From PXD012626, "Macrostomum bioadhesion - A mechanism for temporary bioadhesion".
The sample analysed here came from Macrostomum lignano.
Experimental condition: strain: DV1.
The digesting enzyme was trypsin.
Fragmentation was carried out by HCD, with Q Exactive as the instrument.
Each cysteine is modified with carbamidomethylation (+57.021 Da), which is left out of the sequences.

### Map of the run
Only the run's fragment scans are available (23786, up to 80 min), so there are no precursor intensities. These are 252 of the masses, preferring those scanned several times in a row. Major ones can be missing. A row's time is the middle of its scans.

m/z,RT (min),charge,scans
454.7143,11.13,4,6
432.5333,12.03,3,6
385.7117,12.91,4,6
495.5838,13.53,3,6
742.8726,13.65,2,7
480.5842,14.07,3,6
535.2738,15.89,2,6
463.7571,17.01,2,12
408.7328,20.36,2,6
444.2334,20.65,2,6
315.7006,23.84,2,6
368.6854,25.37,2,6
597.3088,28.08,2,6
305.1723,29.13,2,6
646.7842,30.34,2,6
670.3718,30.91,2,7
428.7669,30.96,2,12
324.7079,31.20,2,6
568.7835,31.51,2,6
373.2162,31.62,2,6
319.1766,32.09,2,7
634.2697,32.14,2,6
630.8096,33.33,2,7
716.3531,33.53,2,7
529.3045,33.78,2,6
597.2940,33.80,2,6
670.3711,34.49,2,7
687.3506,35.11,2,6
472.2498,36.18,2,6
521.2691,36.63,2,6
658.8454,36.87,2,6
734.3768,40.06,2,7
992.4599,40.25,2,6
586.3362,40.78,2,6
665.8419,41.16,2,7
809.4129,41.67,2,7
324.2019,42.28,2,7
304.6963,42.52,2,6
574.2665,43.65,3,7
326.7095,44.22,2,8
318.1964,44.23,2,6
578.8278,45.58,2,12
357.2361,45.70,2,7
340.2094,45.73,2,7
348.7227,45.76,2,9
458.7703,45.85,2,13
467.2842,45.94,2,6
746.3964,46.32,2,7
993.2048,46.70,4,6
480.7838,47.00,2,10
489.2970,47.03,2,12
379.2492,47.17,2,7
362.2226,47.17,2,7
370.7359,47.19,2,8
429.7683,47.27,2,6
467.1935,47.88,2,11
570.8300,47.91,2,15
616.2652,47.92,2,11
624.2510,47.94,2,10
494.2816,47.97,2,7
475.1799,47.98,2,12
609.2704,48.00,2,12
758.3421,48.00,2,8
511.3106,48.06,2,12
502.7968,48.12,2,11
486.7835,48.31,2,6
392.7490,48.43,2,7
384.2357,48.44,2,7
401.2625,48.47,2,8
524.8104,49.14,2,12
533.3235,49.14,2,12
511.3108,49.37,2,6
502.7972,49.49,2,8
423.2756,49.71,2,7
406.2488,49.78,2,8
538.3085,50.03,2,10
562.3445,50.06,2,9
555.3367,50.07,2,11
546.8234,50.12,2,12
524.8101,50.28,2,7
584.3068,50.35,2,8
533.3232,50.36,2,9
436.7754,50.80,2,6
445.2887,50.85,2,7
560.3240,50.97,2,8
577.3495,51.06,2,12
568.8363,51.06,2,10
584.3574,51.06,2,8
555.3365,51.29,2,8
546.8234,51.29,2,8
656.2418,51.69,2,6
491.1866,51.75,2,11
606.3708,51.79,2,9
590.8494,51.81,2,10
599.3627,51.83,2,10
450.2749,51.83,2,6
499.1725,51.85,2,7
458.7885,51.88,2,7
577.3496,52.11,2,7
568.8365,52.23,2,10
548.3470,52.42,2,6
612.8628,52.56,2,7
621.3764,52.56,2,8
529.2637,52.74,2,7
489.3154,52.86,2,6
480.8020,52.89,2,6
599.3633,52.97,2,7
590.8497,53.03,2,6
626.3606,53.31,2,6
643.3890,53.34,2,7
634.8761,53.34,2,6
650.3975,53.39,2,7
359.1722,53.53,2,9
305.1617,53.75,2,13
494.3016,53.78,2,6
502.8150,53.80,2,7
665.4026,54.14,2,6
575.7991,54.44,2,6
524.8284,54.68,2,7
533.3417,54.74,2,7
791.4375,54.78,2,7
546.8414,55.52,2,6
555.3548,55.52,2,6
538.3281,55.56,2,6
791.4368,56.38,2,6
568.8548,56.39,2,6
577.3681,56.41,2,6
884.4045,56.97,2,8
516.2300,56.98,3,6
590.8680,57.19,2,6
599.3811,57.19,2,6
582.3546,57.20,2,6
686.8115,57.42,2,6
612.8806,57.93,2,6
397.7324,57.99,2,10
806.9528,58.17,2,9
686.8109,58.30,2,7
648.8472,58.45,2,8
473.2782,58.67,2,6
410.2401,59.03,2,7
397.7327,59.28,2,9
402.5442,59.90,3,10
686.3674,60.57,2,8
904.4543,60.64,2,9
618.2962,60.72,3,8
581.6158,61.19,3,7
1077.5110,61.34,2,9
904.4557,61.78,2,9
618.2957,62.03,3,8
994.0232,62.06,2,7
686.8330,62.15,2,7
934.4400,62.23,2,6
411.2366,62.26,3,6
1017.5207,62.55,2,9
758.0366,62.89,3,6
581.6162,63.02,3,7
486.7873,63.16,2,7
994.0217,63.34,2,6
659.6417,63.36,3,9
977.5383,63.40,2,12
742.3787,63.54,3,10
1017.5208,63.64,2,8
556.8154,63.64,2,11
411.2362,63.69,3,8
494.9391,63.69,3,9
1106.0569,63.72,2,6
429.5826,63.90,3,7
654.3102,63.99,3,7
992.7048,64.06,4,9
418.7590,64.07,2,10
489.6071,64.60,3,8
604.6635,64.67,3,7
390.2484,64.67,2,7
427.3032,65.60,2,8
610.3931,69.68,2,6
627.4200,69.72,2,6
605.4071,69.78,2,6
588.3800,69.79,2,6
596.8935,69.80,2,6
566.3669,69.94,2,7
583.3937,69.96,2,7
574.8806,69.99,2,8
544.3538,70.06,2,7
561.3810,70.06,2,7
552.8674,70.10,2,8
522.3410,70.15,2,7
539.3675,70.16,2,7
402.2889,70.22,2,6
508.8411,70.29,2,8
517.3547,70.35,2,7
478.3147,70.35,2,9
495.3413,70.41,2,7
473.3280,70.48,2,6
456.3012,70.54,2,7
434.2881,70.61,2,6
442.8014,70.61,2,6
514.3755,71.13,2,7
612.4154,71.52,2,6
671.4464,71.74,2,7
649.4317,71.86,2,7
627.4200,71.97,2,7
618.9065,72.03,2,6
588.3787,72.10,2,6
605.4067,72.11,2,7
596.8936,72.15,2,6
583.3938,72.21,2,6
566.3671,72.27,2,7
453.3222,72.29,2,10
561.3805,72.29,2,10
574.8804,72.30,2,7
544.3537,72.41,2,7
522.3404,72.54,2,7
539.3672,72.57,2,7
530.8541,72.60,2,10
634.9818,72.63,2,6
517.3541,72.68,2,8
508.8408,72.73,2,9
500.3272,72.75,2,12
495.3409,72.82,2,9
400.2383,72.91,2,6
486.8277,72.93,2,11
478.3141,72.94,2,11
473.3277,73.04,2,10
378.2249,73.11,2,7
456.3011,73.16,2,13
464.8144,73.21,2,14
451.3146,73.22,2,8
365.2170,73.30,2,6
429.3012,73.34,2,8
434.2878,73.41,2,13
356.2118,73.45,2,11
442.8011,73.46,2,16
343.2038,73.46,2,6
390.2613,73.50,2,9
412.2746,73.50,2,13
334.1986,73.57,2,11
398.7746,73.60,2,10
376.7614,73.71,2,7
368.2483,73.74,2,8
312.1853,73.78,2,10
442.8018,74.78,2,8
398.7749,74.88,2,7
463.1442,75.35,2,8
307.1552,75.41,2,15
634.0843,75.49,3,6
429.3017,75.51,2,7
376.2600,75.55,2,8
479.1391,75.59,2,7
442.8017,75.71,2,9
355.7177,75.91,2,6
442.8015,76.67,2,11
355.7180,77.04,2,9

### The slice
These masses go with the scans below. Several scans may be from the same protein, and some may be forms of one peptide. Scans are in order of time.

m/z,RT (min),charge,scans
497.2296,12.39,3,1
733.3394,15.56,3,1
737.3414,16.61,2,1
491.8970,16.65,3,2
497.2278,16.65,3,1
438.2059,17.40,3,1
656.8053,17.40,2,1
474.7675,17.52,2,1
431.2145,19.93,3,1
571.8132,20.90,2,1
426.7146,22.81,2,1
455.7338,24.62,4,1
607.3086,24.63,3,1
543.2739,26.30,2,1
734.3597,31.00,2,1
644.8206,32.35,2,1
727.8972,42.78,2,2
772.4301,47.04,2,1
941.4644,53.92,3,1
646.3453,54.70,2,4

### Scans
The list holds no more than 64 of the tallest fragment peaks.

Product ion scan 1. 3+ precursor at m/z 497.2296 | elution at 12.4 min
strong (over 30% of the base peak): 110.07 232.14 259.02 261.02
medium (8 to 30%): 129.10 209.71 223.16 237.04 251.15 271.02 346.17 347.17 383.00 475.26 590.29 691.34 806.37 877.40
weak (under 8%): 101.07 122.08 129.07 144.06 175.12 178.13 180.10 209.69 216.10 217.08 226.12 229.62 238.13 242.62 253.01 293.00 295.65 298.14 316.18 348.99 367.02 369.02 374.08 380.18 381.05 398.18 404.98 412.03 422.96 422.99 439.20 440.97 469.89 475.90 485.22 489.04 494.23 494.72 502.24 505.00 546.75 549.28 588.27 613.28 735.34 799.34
Call: HLM[Oxidation]SQADTDKDGR (0.99)
From: Reticulocalbin-3 (A0A1I8GA22)
Fragment ions: 101.07 immonium Q, 110.07 immonium H, 175.12 y1+, 216.10 SQ internal, 217.08 DT internal, 223.16 a2+, 229.62 y4-NH3++, 232.14 y2+, 238.13 y4++, 251.15 b2+, 295.65 y5++, 298.14 b5-H2O++, 346.17 y6++, 347.17 y3+, 380.18 b3-H2O+, 398.18 b3+, 439.20 y8++, 475.26 y4+, 475.90 parent-CH4SO+++, 485.22 b4+, 494.23 y9-H2O++, 494.72 y9-NH3++, 546.75 y10++, 549.28 b5-CH4SO+, 590.29 y5+, 613.28 b5+, 691.34 y6+, 735.34 b7-CH4SO+, 799.34 b7+, 806.37 y7+, 877.40 y8+

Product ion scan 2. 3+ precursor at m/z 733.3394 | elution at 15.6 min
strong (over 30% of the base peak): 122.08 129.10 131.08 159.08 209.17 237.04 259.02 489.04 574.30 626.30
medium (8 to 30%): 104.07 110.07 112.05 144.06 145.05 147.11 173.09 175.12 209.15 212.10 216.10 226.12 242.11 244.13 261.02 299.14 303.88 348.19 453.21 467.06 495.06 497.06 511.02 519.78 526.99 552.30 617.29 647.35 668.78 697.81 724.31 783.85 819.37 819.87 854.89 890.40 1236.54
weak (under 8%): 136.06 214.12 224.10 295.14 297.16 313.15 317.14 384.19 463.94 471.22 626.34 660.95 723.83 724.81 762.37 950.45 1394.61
Call: SAGTTAAATAGTGNDSTDGNKNSK with an M+1 precursor (0.99)
From: Bestrophin homolog (BOX15_Mlig017879g1, A0A267EEP4)
Fragment ions: 129.10 y1-H2O+, 131.08 a2+, 147.11 y1+, 159.08 b2+, 214.12 AAA internal, 216.10 b3+, 226.12 TAA-H2O internal, 244.13 TAA internal, 299.14 b4-H2O+, 317.14 b4+, 348.19 y3+, 471.22 b6-H2O+, 647.35 y6+, 697.81 y14++, 724.31 y15-H2O++, 724.81 y15-NH3++, 762.37 y7+, 783.85 y16++, 819.37 y17++, 819.87 y17++ isotope, 854.89 y18++, 890.40 y19++, 950.45 y9+, 1236.54 y12+, 1394.61 y14+

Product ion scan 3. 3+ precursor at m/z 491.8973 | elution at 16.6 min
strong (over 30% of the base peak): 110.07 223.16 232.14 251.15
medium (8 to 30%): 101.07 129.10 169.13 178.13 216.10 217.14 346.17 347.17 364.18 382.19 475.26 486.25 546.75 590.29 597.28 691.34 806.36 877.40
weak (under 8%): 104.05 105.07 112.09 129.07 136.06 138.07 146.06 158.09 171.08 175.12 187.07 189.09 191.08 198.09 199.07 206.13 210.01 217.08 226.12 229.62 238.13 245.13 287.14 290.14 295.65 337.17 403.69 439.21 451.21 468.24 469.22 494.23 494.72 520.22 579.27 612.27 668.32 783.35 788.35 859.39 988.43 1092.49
Relative to scan 1, this peptide measures about 16.00 Da lighter. The peaks in common include scan 1's y5+, y5++, y6+, y6++, y7+, y8+, y8++ and y10++. Shifted by that mass: scan 1's b3+ to 382.19, b4+ to 469.22, b5+ to 597.28, b7+ to 783.35.
Call: HLMSQADTDKDGR (0.99)
From: Reticulocalbin-3 (A0A1I8GA22)
Fragment ions: 101.07 immonium Q, 104.05 immonium M, 110.07 immonium H, 112.09 immonium R-NH3, 158.09 y1-NH3+, 175.12 y1+, 187.07 AD internal, 189.09 DT-CO internal, 198.09 SQ-H2O internal, 199.07 DT-H2O internal, 216.10 SQ internal, 217.08 DT internal, 217.14 LM-CO internal, 223.16 a2+, 229.62 y4-NH3++, 232.14 y2+, 238.13 y4++, 245.13 LM internal, 251.15 b2+, 287.14 y5-NH3++, 290.14 b5-H2O++, 295.65 y5++, 337.17 y6-H2O++, 346.17 y6++, 347.17 y3+, 364.18 b3-H2O+, 382.19 b3+, 403.69 y7++, 439.21 y8++, 451.21 b4-H2O+, 469.22 b4+, 475.26 y4+, 494.23 y9-H2O++, 494.72 y9-NH3++, 546.75 y10++, 579.27 b5-H2O+, 590.29 y5+, 597.28 b5+, 612.27 y11++, 668.32 b6+, 691.34 y6+, 783.35 b7+, 788.35 y7-H2O+, 806.36 y7+, 859.39 y8-H2O+, 877.40 y8+, 988.43 y9-NH3+, 1092.49 y10+

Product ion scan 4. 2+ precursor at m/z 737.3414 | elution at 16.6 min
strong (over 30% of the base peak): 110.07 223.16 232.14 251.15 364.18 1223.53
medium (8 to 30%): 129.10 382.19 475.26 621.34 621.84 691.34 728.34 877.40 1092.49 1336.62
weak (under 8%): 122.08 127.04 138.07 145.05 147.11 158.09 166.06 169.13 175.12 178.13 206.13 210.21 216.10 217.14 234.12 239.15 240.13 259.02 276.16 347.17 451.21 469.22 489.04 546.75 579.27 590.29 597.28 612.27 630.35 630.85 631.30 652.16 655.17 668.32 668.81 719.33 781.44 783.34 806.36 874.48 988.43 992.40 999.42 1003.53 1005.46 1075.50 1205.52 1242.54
The same neutral mass as scan 3, in a different charge state and at about the same time. Shared peaks include scan 3's y4+, y5+, y6+, y7+, y8+, y10+, y10++ and y11++.
Call: HLMSQADTDKDGR (0.99)
From: Reticulocalbin-3 (A0A1I8GA22)
Fragment ions: 110.07 immonium H, 158.09 y1-NH3+, 175.12 y1+, 216.10 SQ internal, 223.16 a2+, 232.14 y2+, 251.15 b2+, 347.17 y3+, 364.18 b3-H2O+, 382.19 b3+, 451.21 b4-H2O+, 469.22 b4+, 475.26 y4+, 546.75 y10++, 579.27 b5-H2O+, 590.29 y5+, 597.28 b5+, 612.27 y11++, 668.32 b6+, 668.81 y12++, 691.34 y6+, 728.34 parent-H2O++, 783.34 b7+, 806.36 y7+, 877.40 y8+, 988.43 y9-NH3+, 999.42 b9+, 1005.46 y9+, 1092.49 y10+, 1205.52 y11-H2O+, 1223.53 y11+, 1242.54 b11+, 1336.62 y12+

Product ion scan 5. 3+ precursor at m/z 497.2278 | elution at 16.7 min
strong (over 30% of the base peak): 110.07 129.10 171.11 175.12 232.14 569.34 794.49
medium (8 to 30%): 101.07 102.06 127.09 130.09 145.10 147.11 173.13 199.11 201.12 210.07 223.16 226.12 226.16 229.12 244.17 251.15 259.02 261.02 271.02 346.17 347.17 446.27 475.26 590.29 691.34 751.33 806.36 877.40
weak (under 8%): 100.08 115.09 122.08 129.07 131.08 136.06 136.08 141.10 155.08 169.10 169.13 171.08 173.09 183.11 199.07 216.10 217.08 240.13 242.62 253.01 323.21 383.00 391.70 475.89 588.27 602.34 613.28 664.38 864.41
The same precursor as scan 1, but 4 min later. Recurring here: scan 1's y2+, y3+, y4+, y5+, y6+, y6++, y7+ and y8+.
Call: HLM[Oxidation]SQADTDKDGR (0.99)
From: Reticulocalbin-3 (A0A1I8GA22)
Fragment ions: 101.07 immonium Q, 110.07 immonium H, 175.12 y1+, 223.16 a2+, 232.14 y2+, 251.15 b2+, 346.17 y6++, 347.17 y3+, 475.26 y4+, 475.89 parent-CH4SO+++, 590.29 y5+, 613.28 b5+, 691.34 y6+, 806.36 y7+, 877.40 y8+

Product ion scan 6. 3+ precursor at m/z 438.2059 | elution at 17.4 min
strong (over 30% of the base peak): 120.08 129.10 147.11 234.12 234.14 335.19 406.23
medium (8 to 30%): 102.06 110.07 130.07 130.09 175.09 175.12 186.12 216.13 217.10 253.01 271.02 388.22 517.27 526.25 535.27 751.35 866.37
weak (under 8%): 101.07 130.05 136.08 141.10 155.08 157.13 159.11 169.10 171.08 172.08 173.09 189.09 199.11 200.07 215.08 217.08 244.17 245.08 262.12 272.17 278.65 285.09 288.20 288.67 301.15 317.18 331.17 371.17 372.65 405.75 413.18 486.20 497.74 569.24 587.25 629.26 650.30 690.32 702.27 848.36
Call: NFGKDTDEATSK (0.99)
From: Reticulocalbin-3 (A0A1I8GA22)
Fragment ions: 102.06 immonium E, 120.08 immonium F, 129.10 y1-H2O+, 130.09 y1-NH3+, 147.11 y1+, 155.08 AT-H2O internal, 171.08 TS-H2O internal, 173.09 AT internal, 186.12 GK internal, 189.09 TS internal, 216.13 y2-H2O+, 217.08 DT internal, 234.12 a2+, 234.14 y2+, 245.08 DE internal, 262.12 b2+, 301.15 GKD internal, 317.18 y3-H2O+, 335.19 y3+, 388.22 y4-H2O+, 406.23 y4+, 497.74 y9++, 517.27 y5-H2O+, 526.25 y10++, 535.27 y5+, 650.30 y6+, 751.35 y7+, 848.36 y8-H2O+, 866.37 y8+

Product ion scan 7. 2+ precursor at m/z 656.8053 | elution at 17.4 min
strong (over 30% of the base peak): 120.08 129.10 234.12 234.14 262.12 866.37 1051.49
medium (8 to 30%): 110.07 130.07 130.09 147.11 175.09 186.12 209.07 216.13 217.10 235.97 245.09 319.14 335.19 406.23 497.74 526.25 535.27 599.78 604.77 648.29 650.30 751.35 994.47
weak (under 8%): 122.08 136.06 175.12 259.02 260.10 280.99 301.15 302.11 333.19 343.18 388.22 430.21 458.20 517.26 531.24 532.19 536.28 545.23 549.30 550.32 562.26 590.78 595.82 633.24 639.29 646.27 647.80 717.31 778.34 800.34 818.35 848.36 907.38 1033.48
Same neutral mass as scan 6, in a different charge state and at about the same time. Recurring here: scan 6's y3+, y4+, y5+, y6+, y7+, y8+, y9++ and y10++.
Call: NFGKDTDEATSK (0.99)
From: Reticulocalbin-3 (A0A1I8GA22)
Fragment ions: 120.08 immonium F, 129.10 y1-H2O+, 130.09 y1-NH3+, 147.11 y1+, 186.12 GK internal, 216.13 y2-H2O+, 234.12 a2+, 234.14 y2+, 245.09 b2-NH3+, 262.12 b2+, 301.15 GKD internal, 302.11 b3-NH3+, 319.14 b3+, 333.19 FGK internal, 335.19 y3+, 388.22 y4-H2O+, 406.23 y4+, 430.21 b4-NH3+, 497.74 y9++, 517.26 y5-H2O+, 526.25 y10++, 535.27 y5+, 545.23 b5-NH3+, 562.26 b5+, 590.78 y11-H2O++, 599.78 y11++, 647.80 parent-H2O++, 648.29 parent-NH3++, 650.30 y6+, 751.35 y7+, 778.34 b7+, 848.36 y8-H2O+, 866.37 y8+, 907.38 b8+, 994.47 y9+, 1033.48 y10-H2O+, 1051.49 y10+

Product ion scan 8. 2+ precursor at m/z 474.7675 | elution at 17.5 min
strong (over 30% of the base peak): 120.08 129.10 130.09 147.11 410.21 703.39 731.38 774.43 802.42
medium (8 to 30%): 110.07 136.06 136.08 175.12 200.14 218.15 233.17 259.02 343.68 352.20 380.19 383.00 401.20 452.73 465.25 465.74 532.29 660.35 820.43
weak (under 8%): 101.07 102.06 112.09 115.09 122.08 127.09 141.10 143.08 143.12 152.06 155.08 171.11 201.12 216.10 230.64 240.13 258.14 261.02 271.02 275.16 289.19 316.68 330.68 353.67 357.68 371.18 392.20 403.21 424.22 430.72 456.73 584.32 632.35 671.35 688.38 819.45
Call: FLRDQAAK (0.99)
From: Tropomodulin (BOX15_Mlig002724g1, A0A267ETV0)
Fragment ions: 101.07 immonium Q, 112.09 immonium R-NH3, 120.08 immonium F, 129.10 y1-H2O+, 130.09 y1-NH3+, 147.11 y1+, 200.14 y2-H2O+, 201.12 y2-NH3+, 218.15 y2+, 233.17 a2+, 289.19 y3+, 330.68 b5++, 357.68 b6-NH3++, 532.29 b4+, 632.35 a5+, 660.35 b5+, 671.35 y6-NH3+, 688.38 y6+, 703.39 a6+, 731.38 b6+, 774.43 a7+, 802.42 b7+

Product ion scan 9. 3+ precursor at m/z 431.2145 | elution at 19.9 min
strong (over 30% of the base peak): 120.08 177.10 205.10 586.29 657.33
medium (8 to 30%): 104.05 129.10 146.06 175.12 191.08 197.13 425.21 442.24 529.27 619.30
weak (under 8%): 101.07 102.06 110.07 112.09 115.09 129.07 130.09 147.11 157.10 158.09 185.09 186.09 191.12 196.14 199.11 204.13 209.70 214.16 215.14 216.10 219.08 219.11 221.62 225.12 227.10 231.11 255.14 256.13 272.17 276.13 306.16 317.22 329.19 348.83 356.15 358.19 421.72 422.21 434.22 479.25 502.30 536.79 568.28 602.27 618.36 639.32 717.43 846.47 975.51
Call: MSPEESKANLGK with an M+1 precursor (0.90)
From: Reticulocalbin-3 (A0A1I8GA22)
Fragment ions: 102.06 immonium E, 104.05 immonium M, 129.10 y1-H2O+, 130.09 y1-NH3+, 147.11 y1+, 191.08 a2+, 204.13 y2+, 219.08 b2+, 317.22 y3+, 358.19 y10+++, 479.25 y9-H2O++, 502.30 y5+, 536.79 y10++, 717.43 y7+, 846.47 y8+, 975.51 y9+

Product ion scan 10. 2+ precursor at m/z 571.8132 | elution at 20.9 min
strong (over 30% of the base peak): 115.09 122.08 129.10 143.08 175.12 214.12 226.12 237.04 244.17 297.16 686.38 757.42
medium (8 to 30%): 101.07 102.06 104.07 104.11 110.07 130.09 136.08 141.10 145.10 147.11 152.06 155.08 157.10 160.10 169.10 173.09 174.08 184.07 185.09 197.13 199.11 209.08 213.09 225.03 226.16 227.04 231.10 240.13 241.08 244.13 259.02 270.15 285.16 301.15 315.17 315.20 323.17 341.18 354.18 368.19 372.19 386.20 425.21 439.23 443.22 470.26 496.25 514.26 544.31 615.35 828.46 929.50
Call: AAATAAAASAAAPK (0.99)
From: Bestrophin homolog (BOX15_Mlig017879g1, A0A267EEP4)
Fragment ions: 115.09 a2+, 129.10 y1-H2O+, 130.09 y1-NH3+, 141.10 AP-CO internal, 143.08 b2+, 145.10 AT-CO internal, 147.11 y1+, 155.08 AT-H2O internal, 169.10 AP internal, 173.09 AT internal, 214.12 b3+, 226.12 AAT-H2O internal, 226.16 y2-H2O+, 240.13 AAP internal, 244.13 AAT internal, 244.17 y2+, 285.16 AAAA internal, 297.16 b4-H2O+, 301.15 AAAS internal, 315.17 b4+, 315.20 y3+, 368.19 b5-H2O+, 386.20 b5+, 439.23 b6-H2O+, 544.31 y6+, 615.35 y7+, 686.38 y8+, 757.42 y9+, 828.46 y10+, 929.50 y11+

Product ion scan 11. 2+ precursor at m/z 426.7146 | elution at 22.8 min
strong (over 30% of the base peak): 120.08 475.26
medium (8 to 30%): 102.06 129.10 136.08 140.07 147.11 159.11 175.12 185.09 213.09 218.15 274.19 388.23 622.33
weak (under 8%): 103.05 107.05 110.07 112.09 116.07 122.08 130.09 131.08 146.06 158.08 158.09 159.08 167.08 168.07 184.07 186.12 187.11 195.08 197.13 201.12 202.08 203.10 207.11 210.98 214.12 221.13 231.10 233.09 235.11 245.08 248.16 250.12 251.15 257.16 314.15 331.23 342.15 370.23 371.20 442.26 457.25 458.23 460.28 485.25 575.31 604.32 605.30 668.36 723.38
Call: ETFSNVR (0.99)
From: Reticulocalbin-3 (A0A1I8GA22)
Fragment ions: 102.06 a1+, 112.09 immonium R-NH3, 120.08 immonium F, 158.09 y1-NH3+, 175.12 y1+, 184.07 SN-H2O internal, 186.12 NV-CO internal, 202.08 SN internal, 203.10 a2+, 207.11 FS-CO internal, 213.09 b2-H2O+, 214.12 NV internal, 231.10 b2+, 235.11 FS internal, 257.16 y2-NH3+, 274.19 y2+, 371.20 y3-NH3+, 388.23 y3+, 457.25 y4-H2O+, 458.23 y4-NH3+, 475.26 y4+, 604.32 y5-H2O+, 605.30 y5-NH3+, 622.33 y5+, 723.38 y6+

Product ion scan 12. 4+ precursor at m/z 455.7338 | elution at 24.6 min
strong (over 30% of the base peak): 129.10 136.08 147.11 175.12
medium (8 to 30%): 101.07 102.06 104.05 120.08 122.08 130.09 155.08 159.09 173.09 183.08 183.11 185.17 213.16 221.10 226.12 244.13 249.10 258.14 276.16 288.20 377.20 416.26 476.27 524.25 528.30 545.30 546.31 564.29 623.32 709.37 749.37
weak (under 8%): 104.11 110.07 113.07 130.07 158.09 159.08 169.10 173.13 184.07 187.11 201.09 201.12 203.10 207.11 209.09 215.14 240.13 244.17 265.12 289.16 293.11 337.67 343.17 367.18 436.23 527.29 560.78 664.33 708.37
Call: IVDKIDKDNDGMVTEK (0.90)
From: Reticulocalbin-3 (A0A1I8GA22)
Fragment ions: 102.06 immonium E, 104.05 immonium M, 129.10 y1-H2O+, 130.09 y1-NH3+, 147.11 y1+, 185.17 a2+, 213.16 b2+, 258.14 y2-H2O+, 276.16 y2+, 377.20 y3+, 476.27 y4+, 664.33 y6+

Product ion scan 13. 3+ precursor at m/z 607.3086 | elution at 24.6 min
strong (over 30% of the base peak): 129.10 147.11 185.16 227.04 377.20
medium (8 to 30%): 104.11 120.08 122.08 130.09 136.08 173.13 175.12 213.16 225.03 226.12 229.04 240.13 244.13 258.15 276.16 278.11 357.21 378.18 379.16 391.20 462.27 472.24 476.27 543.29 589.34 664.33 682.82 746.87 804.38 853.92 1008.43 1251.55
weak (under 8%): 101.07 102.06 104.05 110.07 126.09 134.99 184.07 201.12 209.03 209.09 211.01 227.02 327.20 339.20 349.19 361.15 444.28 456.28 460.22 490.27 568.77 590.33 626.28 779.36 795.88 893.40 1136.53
The same neutral mass as scan 12, in a different charge state and at about the same time. The peaks in common include scan 12's b2+, y1+, y2+, y3+, y4+ and y6+.
Call: IVDKIDKDNDGMVTEK (0.99)
From: Reticulocalbin-3 (A0A1I8GA22)
Fragment ions: 102.06 immonium E, 104.05 immonium M, 129.10 y1-H2O+, 130.09 y1-NH3+, 147.11 y1+, 173.13 VT-CO internal, 185.16 a2+, 201.12 VT internal, 213.16 b2+, 244.13 DK internal, 258.15 y2-H2O+, 276.16 y2+, 357.21 DKI internal, 377.20 y3+, 456.28 b4+, 472.24 DKID internal, 476.27 y4+, 568.77 y10++, 626.28 y11++, 664.33 y6+, 682.82 y12++, 746.87 y13++, 779.36 y7+, 795.88 y14-NH3++, 804.38 y14++, 853.92 y15++, 893.40 y8+, 1008.43 y9+, 1136.53 y10+, 1251.55 y11+

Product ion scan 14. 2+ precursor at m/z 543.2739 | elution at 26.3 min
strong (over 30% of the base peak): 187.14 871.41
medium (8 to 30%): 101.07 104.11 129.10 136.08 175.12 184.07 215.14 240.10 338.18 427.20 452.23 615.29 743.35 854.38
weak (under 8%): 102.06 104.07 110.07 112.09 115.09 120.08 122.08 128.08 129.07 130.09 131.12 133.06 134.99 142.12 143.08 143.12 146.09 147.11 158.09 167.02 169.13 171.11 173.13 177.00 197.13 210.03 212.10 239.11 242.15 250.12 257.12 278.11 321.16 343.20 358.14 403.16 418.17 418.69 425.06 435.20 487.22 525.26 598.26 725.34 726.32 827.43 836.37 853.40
Call: TLQQYNYR (0.99)
From: Peptidase_M13 domain-containing protein (BOX15_Mlig022826g2, A0A267G2H3)
Fragment ions: 101.07 immonium Q, 112.09 immonium R-NH3, 136.08 immonium Y, 158.09 y1-NH3+, 175.12 y1+, 187.14 a2+, 197.13 b2-H2O+, 215.14 b2+, 242.15 LQ internal, 250.12 YN-CO internal, 257.12 QQ internal, 278.11 YN internal, 321.16 y2-NH3+, 338.18 y2+, 343.20 b3+, 435.20 y3-NH3+, 452.23 y3+, 598.26 y4-NH3+, 615.29 y4+, 726.32 y5-NH3+, 743.35 y5+, 854.38 y6-NH3+, 871.41 y6+

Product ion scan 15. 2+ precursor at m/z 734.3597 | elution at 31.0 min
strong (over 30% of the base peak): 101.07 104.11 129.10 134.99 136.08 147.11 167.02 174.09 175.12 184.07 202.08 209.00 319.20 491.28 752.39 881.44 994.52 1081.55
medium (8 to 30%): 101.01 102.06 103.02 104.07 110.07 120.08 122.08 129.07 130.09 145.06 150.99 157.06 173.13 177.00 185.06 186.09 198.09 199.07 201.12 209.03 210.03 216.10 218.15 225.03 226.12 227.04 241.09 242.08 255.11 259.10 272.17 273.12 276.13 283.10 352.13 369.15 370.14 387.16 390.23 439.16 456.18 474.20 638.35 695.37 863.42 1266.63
Call: NSGQSLEGGFTATAK (0.99)
From: Tropomodulin (BOX15_Mlig002724g1, A0A267ETV0)
Fragment ions: 101.07 immonium Q, 102.06 immonium E, 120.08 immonium F, 129.10 y1-H2O+, 130.09 y1-NH3+, 145.06 SG internal, 147.11 y1+, 174.09 a2+, 184.07 b2-H2O+, 185.06 b2-NH3+, 186.09 GQ internal, 198.09 QS-H2O internal, 201.12 y2-NH3+, 202.08 b2+, 216.10 QS internal, 218.15 y2+, 241.09 b3-H2O+, 242.08 b3-NH3+, 255.11 SGQ-H2O internal, 259.10 b3+, 273.12 SGQ internal, 319.20 y3+, 369.15 b4-H2O+, 370.14 b4-NH3+, 387.16 b4+, 390.23 y4+, 456.18 b5-H2O+, 474.20 b5+, 491.28 y5+, 638.35 y6+, 695.37 y7+, 752.39 y8+, 863.42 y9-H2O+, 881.44 y9+, 994.52 y10+, 1081.55 y11+, 1266.63 y13+

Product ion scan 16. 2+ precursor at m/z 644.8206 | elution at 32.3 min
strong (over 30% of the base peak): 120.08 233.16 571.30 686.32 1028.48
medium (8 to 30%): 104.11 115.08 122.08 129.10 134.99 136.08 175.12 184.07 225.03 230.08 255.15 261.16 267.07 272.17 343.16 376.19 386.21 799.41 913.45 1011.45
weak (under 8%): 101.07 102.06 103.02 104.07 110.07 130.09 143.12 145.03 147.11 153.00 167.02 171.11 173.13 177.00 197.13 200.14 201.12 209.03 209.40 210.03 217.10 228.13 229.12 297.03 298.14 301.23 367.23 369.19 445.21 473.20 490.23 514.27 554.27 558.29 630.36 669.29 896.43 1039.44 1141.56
Call: FIDNLDGQNPR (0.99)
From: Peptidase_M13 domain-containing protein (BOX15_Mlig022826g2, A0A267G2H3)
Fragment ions: 101.07 immonium Q, 120.08 immonium F, 175.12 y1+, 200.14 NL-CO internal, 201.12 ID-CO internal, 228.13 NL internal, 229.12 ID internal, 230.08 DN internal, 233.16 a2+, 255.15 y2-NH3+, 261.16 b2+, 272.17 y2+, 343.16 IDN internal, 369.19 y3-NH3+, 376.19 b3+, 386.21 y3+, 473.20 b4-NH3+, 490.23 b4+, 514.27 y4+, 554.27 y5-NH3+, 571.30 y5+, 669.29 y6-NH3+, 686.32 y6+, 799.41 y7+, 896.43 y8-NH3+, 913.45 y8+, 1011.45 y9-NH3+, 1028.48 y9+, 1141.56 y10+

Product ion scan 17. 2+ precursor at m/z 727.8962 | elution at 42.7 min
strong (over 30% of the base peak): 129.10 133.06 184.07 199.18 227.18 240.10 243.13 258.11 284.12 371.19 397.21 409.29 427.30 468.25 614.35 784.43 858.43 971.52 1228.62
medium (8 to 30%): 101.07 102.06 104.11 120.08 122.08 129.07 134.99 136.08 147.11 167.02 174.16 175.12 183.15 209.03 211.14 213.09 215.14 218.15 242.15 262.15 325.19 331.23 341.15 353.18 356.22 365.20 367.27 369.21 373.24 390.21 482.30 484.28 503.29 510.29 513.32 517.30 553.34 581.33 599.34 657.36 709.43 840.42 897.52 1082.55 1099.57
Call: LLEQLEPELQSR (0.99)
From: Peptidase_M13 domain-containing protein (BOX15_Mlig022826g2, A0A267G2H3)
Fragment ions: 101.07 immonium Q, 102.06 immonium E, 175.12 y1+, 199.18 a2+, 227.18 b2+, 262.15 y2+, 353.18 LEQ-H2O internal, 356.22 b3+, 365.20 y6++, 371.19 LEQ internal, 390.21 y3+, 468.25 QLEP internal, 484.28 b4+, 503.29 y4+, 840.42 y7-H2O+, 858.43 y7+, 971.52 y8+, 1082.55 y9-NH3+, 1099.57 y9+, 1228.62 y10+

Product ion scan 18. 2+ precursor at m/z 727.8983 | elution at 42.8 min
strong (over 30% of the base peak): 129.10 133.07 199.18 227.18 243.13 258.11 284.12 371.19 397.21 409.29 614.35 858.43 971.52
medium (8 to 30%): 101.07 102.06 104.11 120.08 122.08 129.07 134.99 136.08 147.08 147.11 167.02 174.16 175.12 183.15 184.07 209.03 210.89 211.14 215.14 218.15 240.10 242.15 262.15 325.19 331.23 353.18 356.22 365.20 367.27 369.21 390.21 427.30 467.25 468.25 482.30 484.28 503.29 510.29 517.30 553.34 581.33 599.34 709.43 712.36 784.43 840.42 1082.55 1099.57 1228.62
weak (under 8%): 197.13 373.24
The same precursor as scan 17 and at about the same time. The peaks in common include that scan's y2+, y3+, y4+, y6++, y7+, y8+, y9+ and y10+.
Call: LLEQLEPELQSR (0.99)
From: Peptidase_M13 domain-containing protein (BOX15_Mlig022826g2, A0A267G2H3)
Fragment ions: 101.07 immonium Q, 102.06 immonium E, 175.12 y1+, 199.18 a2+, 227.18 b2+, 262.15 y2+, 353.18 LEQ-H2O internal, 356.22 b3+, 365.20 y6++, 371.19 LEQ internal, 390.21 y3+, 467.25 b4-NH3+, 468.25 QLEP internal, 484.28 b4+, 503.29 y4+, 712.36 y6-NH3+, 840.42 y7-H2O+, 858.43 y7+, 971.52 y8+, 1082.55 y9-NH3+, 1099.57 y9+, 1228.62 y10+

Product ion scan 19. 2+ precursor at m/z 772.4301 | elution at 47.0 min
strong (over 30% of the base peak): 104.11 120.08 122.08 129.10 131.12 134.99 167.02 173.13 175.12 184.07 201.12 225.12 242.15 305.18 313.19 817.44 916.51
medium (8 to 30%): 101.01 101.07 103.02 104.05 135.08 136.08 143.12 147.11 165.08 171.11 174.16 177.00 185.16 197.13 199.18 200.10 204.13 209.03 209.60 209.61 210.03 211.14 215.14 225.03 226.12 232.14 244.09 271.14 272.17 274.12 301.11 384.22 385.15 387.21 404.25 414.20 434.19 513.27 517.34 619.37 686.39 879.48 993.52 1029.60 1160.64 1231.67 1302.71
Call: LQAAMLVGNELVTGK (0.99)
From: Peptidase_M13 domain-containing protein (BOX15_Mlig022826g2, A0A267G2H3)
Fragment ions: 101.07 immonium Q, 104.05 immonium M, 129.10 y1-H2O+, 147.11 y1+, 204.13 y2+, 225.12 b2-NH3+, 242.15 b2+, 271.14 QAA internal, 274.12 AAM internal, 301.11 GNE internal, 305.18 y3+, 313.19 b3+, 384.22 b4+, 387.21 AAML internal, 404.25 y4+, 414.20 GNEL internal, 517.34 y5+, 817.44 y8+, 916.51 y9+, 1029.60 y10+, 1160.64 y11+, 1231.67 y12+, 1302.71 y13+

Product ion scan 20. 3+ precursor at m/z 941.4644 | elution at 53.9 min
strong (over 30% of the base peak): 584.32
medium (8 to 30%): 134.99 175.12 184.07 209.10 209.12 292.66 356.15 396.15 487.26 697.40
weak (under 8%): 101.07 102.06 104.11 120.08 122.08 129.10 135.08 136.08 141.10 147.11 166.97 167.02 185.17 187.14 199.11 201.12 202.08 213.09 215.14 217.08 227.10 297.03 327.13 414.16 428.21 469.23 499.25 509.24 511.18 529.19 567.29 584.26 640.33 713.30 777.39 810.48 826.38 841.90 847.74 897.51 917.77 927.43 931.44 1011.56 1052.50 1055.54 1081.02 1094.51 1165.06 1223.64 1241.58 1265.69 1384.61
Call: LTPEEIDELNSELDPDNSLLPPSQR with an M+1 precursor (0.90)
From: Tropomodulin (BOX15_Mlig002724g1, A0A267ETV0)
Fragment ions: 101.07 immonium Q, 102.06 immonium E, 175.12 y1+, 184.07 NS-H2O internal, 187.14 a2+, 199.11 TP internal, 201.12 SL internal, 202.08 NS internal, 213.09 DP internal, 215.14 b2+, 217.08 SE internal, 227.10 PE internal, 292.66 y5++, 327.13 PDN internal, 356.15 PEE internal, 414.16 PDNS internal, 469.23 PEEI internal, 487.26 y4+, 567.29 y5-NH3+, 584.26 PEEID internal, 584.32 y5+, 640.33 PDNSLL internal, 697.40 y6+, 713.30 PEEIDE internal, 810.48 y7+, 897.51 y8+, 927.43 b8+, 1011.56 y9+, 1223.64 y11+, 1241.58 b11+

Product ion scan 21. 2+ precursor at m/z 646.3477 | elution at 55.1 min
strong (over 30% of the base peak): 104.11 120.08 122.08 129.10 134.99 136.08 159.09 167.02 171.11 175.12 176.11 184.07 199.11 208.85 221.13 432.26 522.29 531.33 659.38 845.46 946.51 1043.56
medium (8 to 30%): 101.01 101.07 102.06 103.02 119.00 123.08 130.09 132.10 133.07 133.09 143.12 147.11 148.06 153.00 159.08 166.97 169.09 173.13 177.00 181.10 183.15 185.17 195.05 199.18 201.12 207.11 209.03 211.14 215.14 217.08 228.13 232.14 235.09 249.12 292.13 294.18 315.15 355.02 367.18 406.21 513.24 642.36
Call: FTPTWQVTVGR (0.99)
From: Dynein light chain (BOX15_Mlig021901g2, A0A267GS77)
Fragment ions: 101.07 immonium Q, 120.08 immonium F, 159.09 immonium W, 175.12 y1+, 221.13 a2+, 232.14 y2+, 249.12 b2+, 432.26 y4+, 513.24 PTWQ internal, 522.29 y9++, 531.33 y5+, 642.36 y6-NH3+, 659.38 y6+, 845.46 y7+, 946.51 y8+, 1043.56 y9+

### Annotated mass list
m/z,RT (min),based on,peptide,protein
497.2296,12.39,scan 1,HLM[Oxidation]SQADTDKDGR,Reticulocalbin-3 (A0A1I8GA22)
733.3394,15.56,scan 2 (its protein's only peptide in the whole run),SAGTTAAATAGTGNDSTDGNKNSK with an M+1 precursor,Bestrophin homolog (A0A267EEP4) (rests on one peptide)
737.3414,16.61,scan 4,HLMSQADTDKDGR,Reticulocalbin-3 (A0A1I8GA22)
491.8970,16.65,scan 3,HLMSQADTDKDGR,Reticulocalbin-3 (A0A1I8GA22)
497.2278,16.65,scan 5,HLM[Oxidation]SQADTDKDGR,Reticulocalbin-3 (A0A1I8GA22)
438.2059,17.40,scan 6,NFGKDTDEATSK,Reticulocalbin-3 (A0A1I8GA22)
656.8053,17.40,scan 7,NFGKDTDEATSK,Reticulocalbin-3 (A0A1I8GA22)
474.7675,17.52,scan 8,FLRDQAAK,Tropomodulin (A0A267ETV0)
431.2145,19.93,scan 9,MSPEESKANLGK with an M+1 precursor,Reticulocalbin-3 (A0A1I8GA22)
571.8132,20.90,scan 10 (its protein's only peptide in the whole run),AAATAAAASAAAPK,Bestrophin homolog (A0A267EEP4) (rests on one peptide)
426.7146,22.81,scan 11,ETFSNVR,Reticulocalbin-3 (A0A1I8GA22)
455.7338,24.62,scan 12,IVDKIDKDNDGMVTEK,Reticulocalbin-3 (A0A1I8GA22)
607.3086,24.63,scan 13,IVDKIDKDNDGMVTEK,Reticulocalbin-3 (A0A1I8GA22)
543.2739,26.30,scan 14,TLQQYNYR,Peptidase_M13 domain-containing protein (A0A267G2H3)
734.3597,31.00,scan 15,NSGQSLEGGFTATAK,Tropomodulin (A0A267ETV0)
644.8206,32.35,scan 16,FIDNLDGQNPR,Peptidase_M13 domain-containing protein (A0A267G2H3)
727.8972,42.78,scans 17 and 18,LLEQLEPELQSR,Peptidase_M13 domain-containing protein (A0A267G2H3)
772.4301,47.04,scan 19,LQAAMLVGNELVTGK,Peptidase_M13 domain-containing protein (A0A267G2H3)
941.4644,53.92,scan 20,LTPEEIDELNSELDPDNSLLPPSQR with an M+1 precursor,Tropomodulin (A0A267ETV0)
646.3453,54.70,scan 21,FTPTWQVTVGR,Dynein light chain (A0A267GS77)

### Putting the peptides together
- Scans 1, 3, 4, 5, 6, 7, 9, 11, 12 and 13: 5 peptides of Reticulocalbin-3 (A0A1I8GA22). These scans cover residues 86-113, 155-166, 250-256 and 287-299 of its 330 residues.
- Scans 2 and 10: 2 peptides of Bestrophin homolog (BOX15_Mlig017879g1, A0A267EEP4). These scans cover residues 173-196 and 500-513 of its 600 residues.
- Scans 8, 15 and 20: 3 peptides of Tropomodulin (BOX15_Mlig002724g1, A0A267ETV0). These scans cover residues 30-54, 75-82 and 161-175 of its 356 residues.
- Scans 14, 16, 17, 18 and 19: 4 peptides of Peptidase_M13 domain-containing protein (BOX15_Mlig022826g2, A0A267G2H3). These scans cover residues 333-343, 361-372, 382-396 and 625-632 of its 774 residues.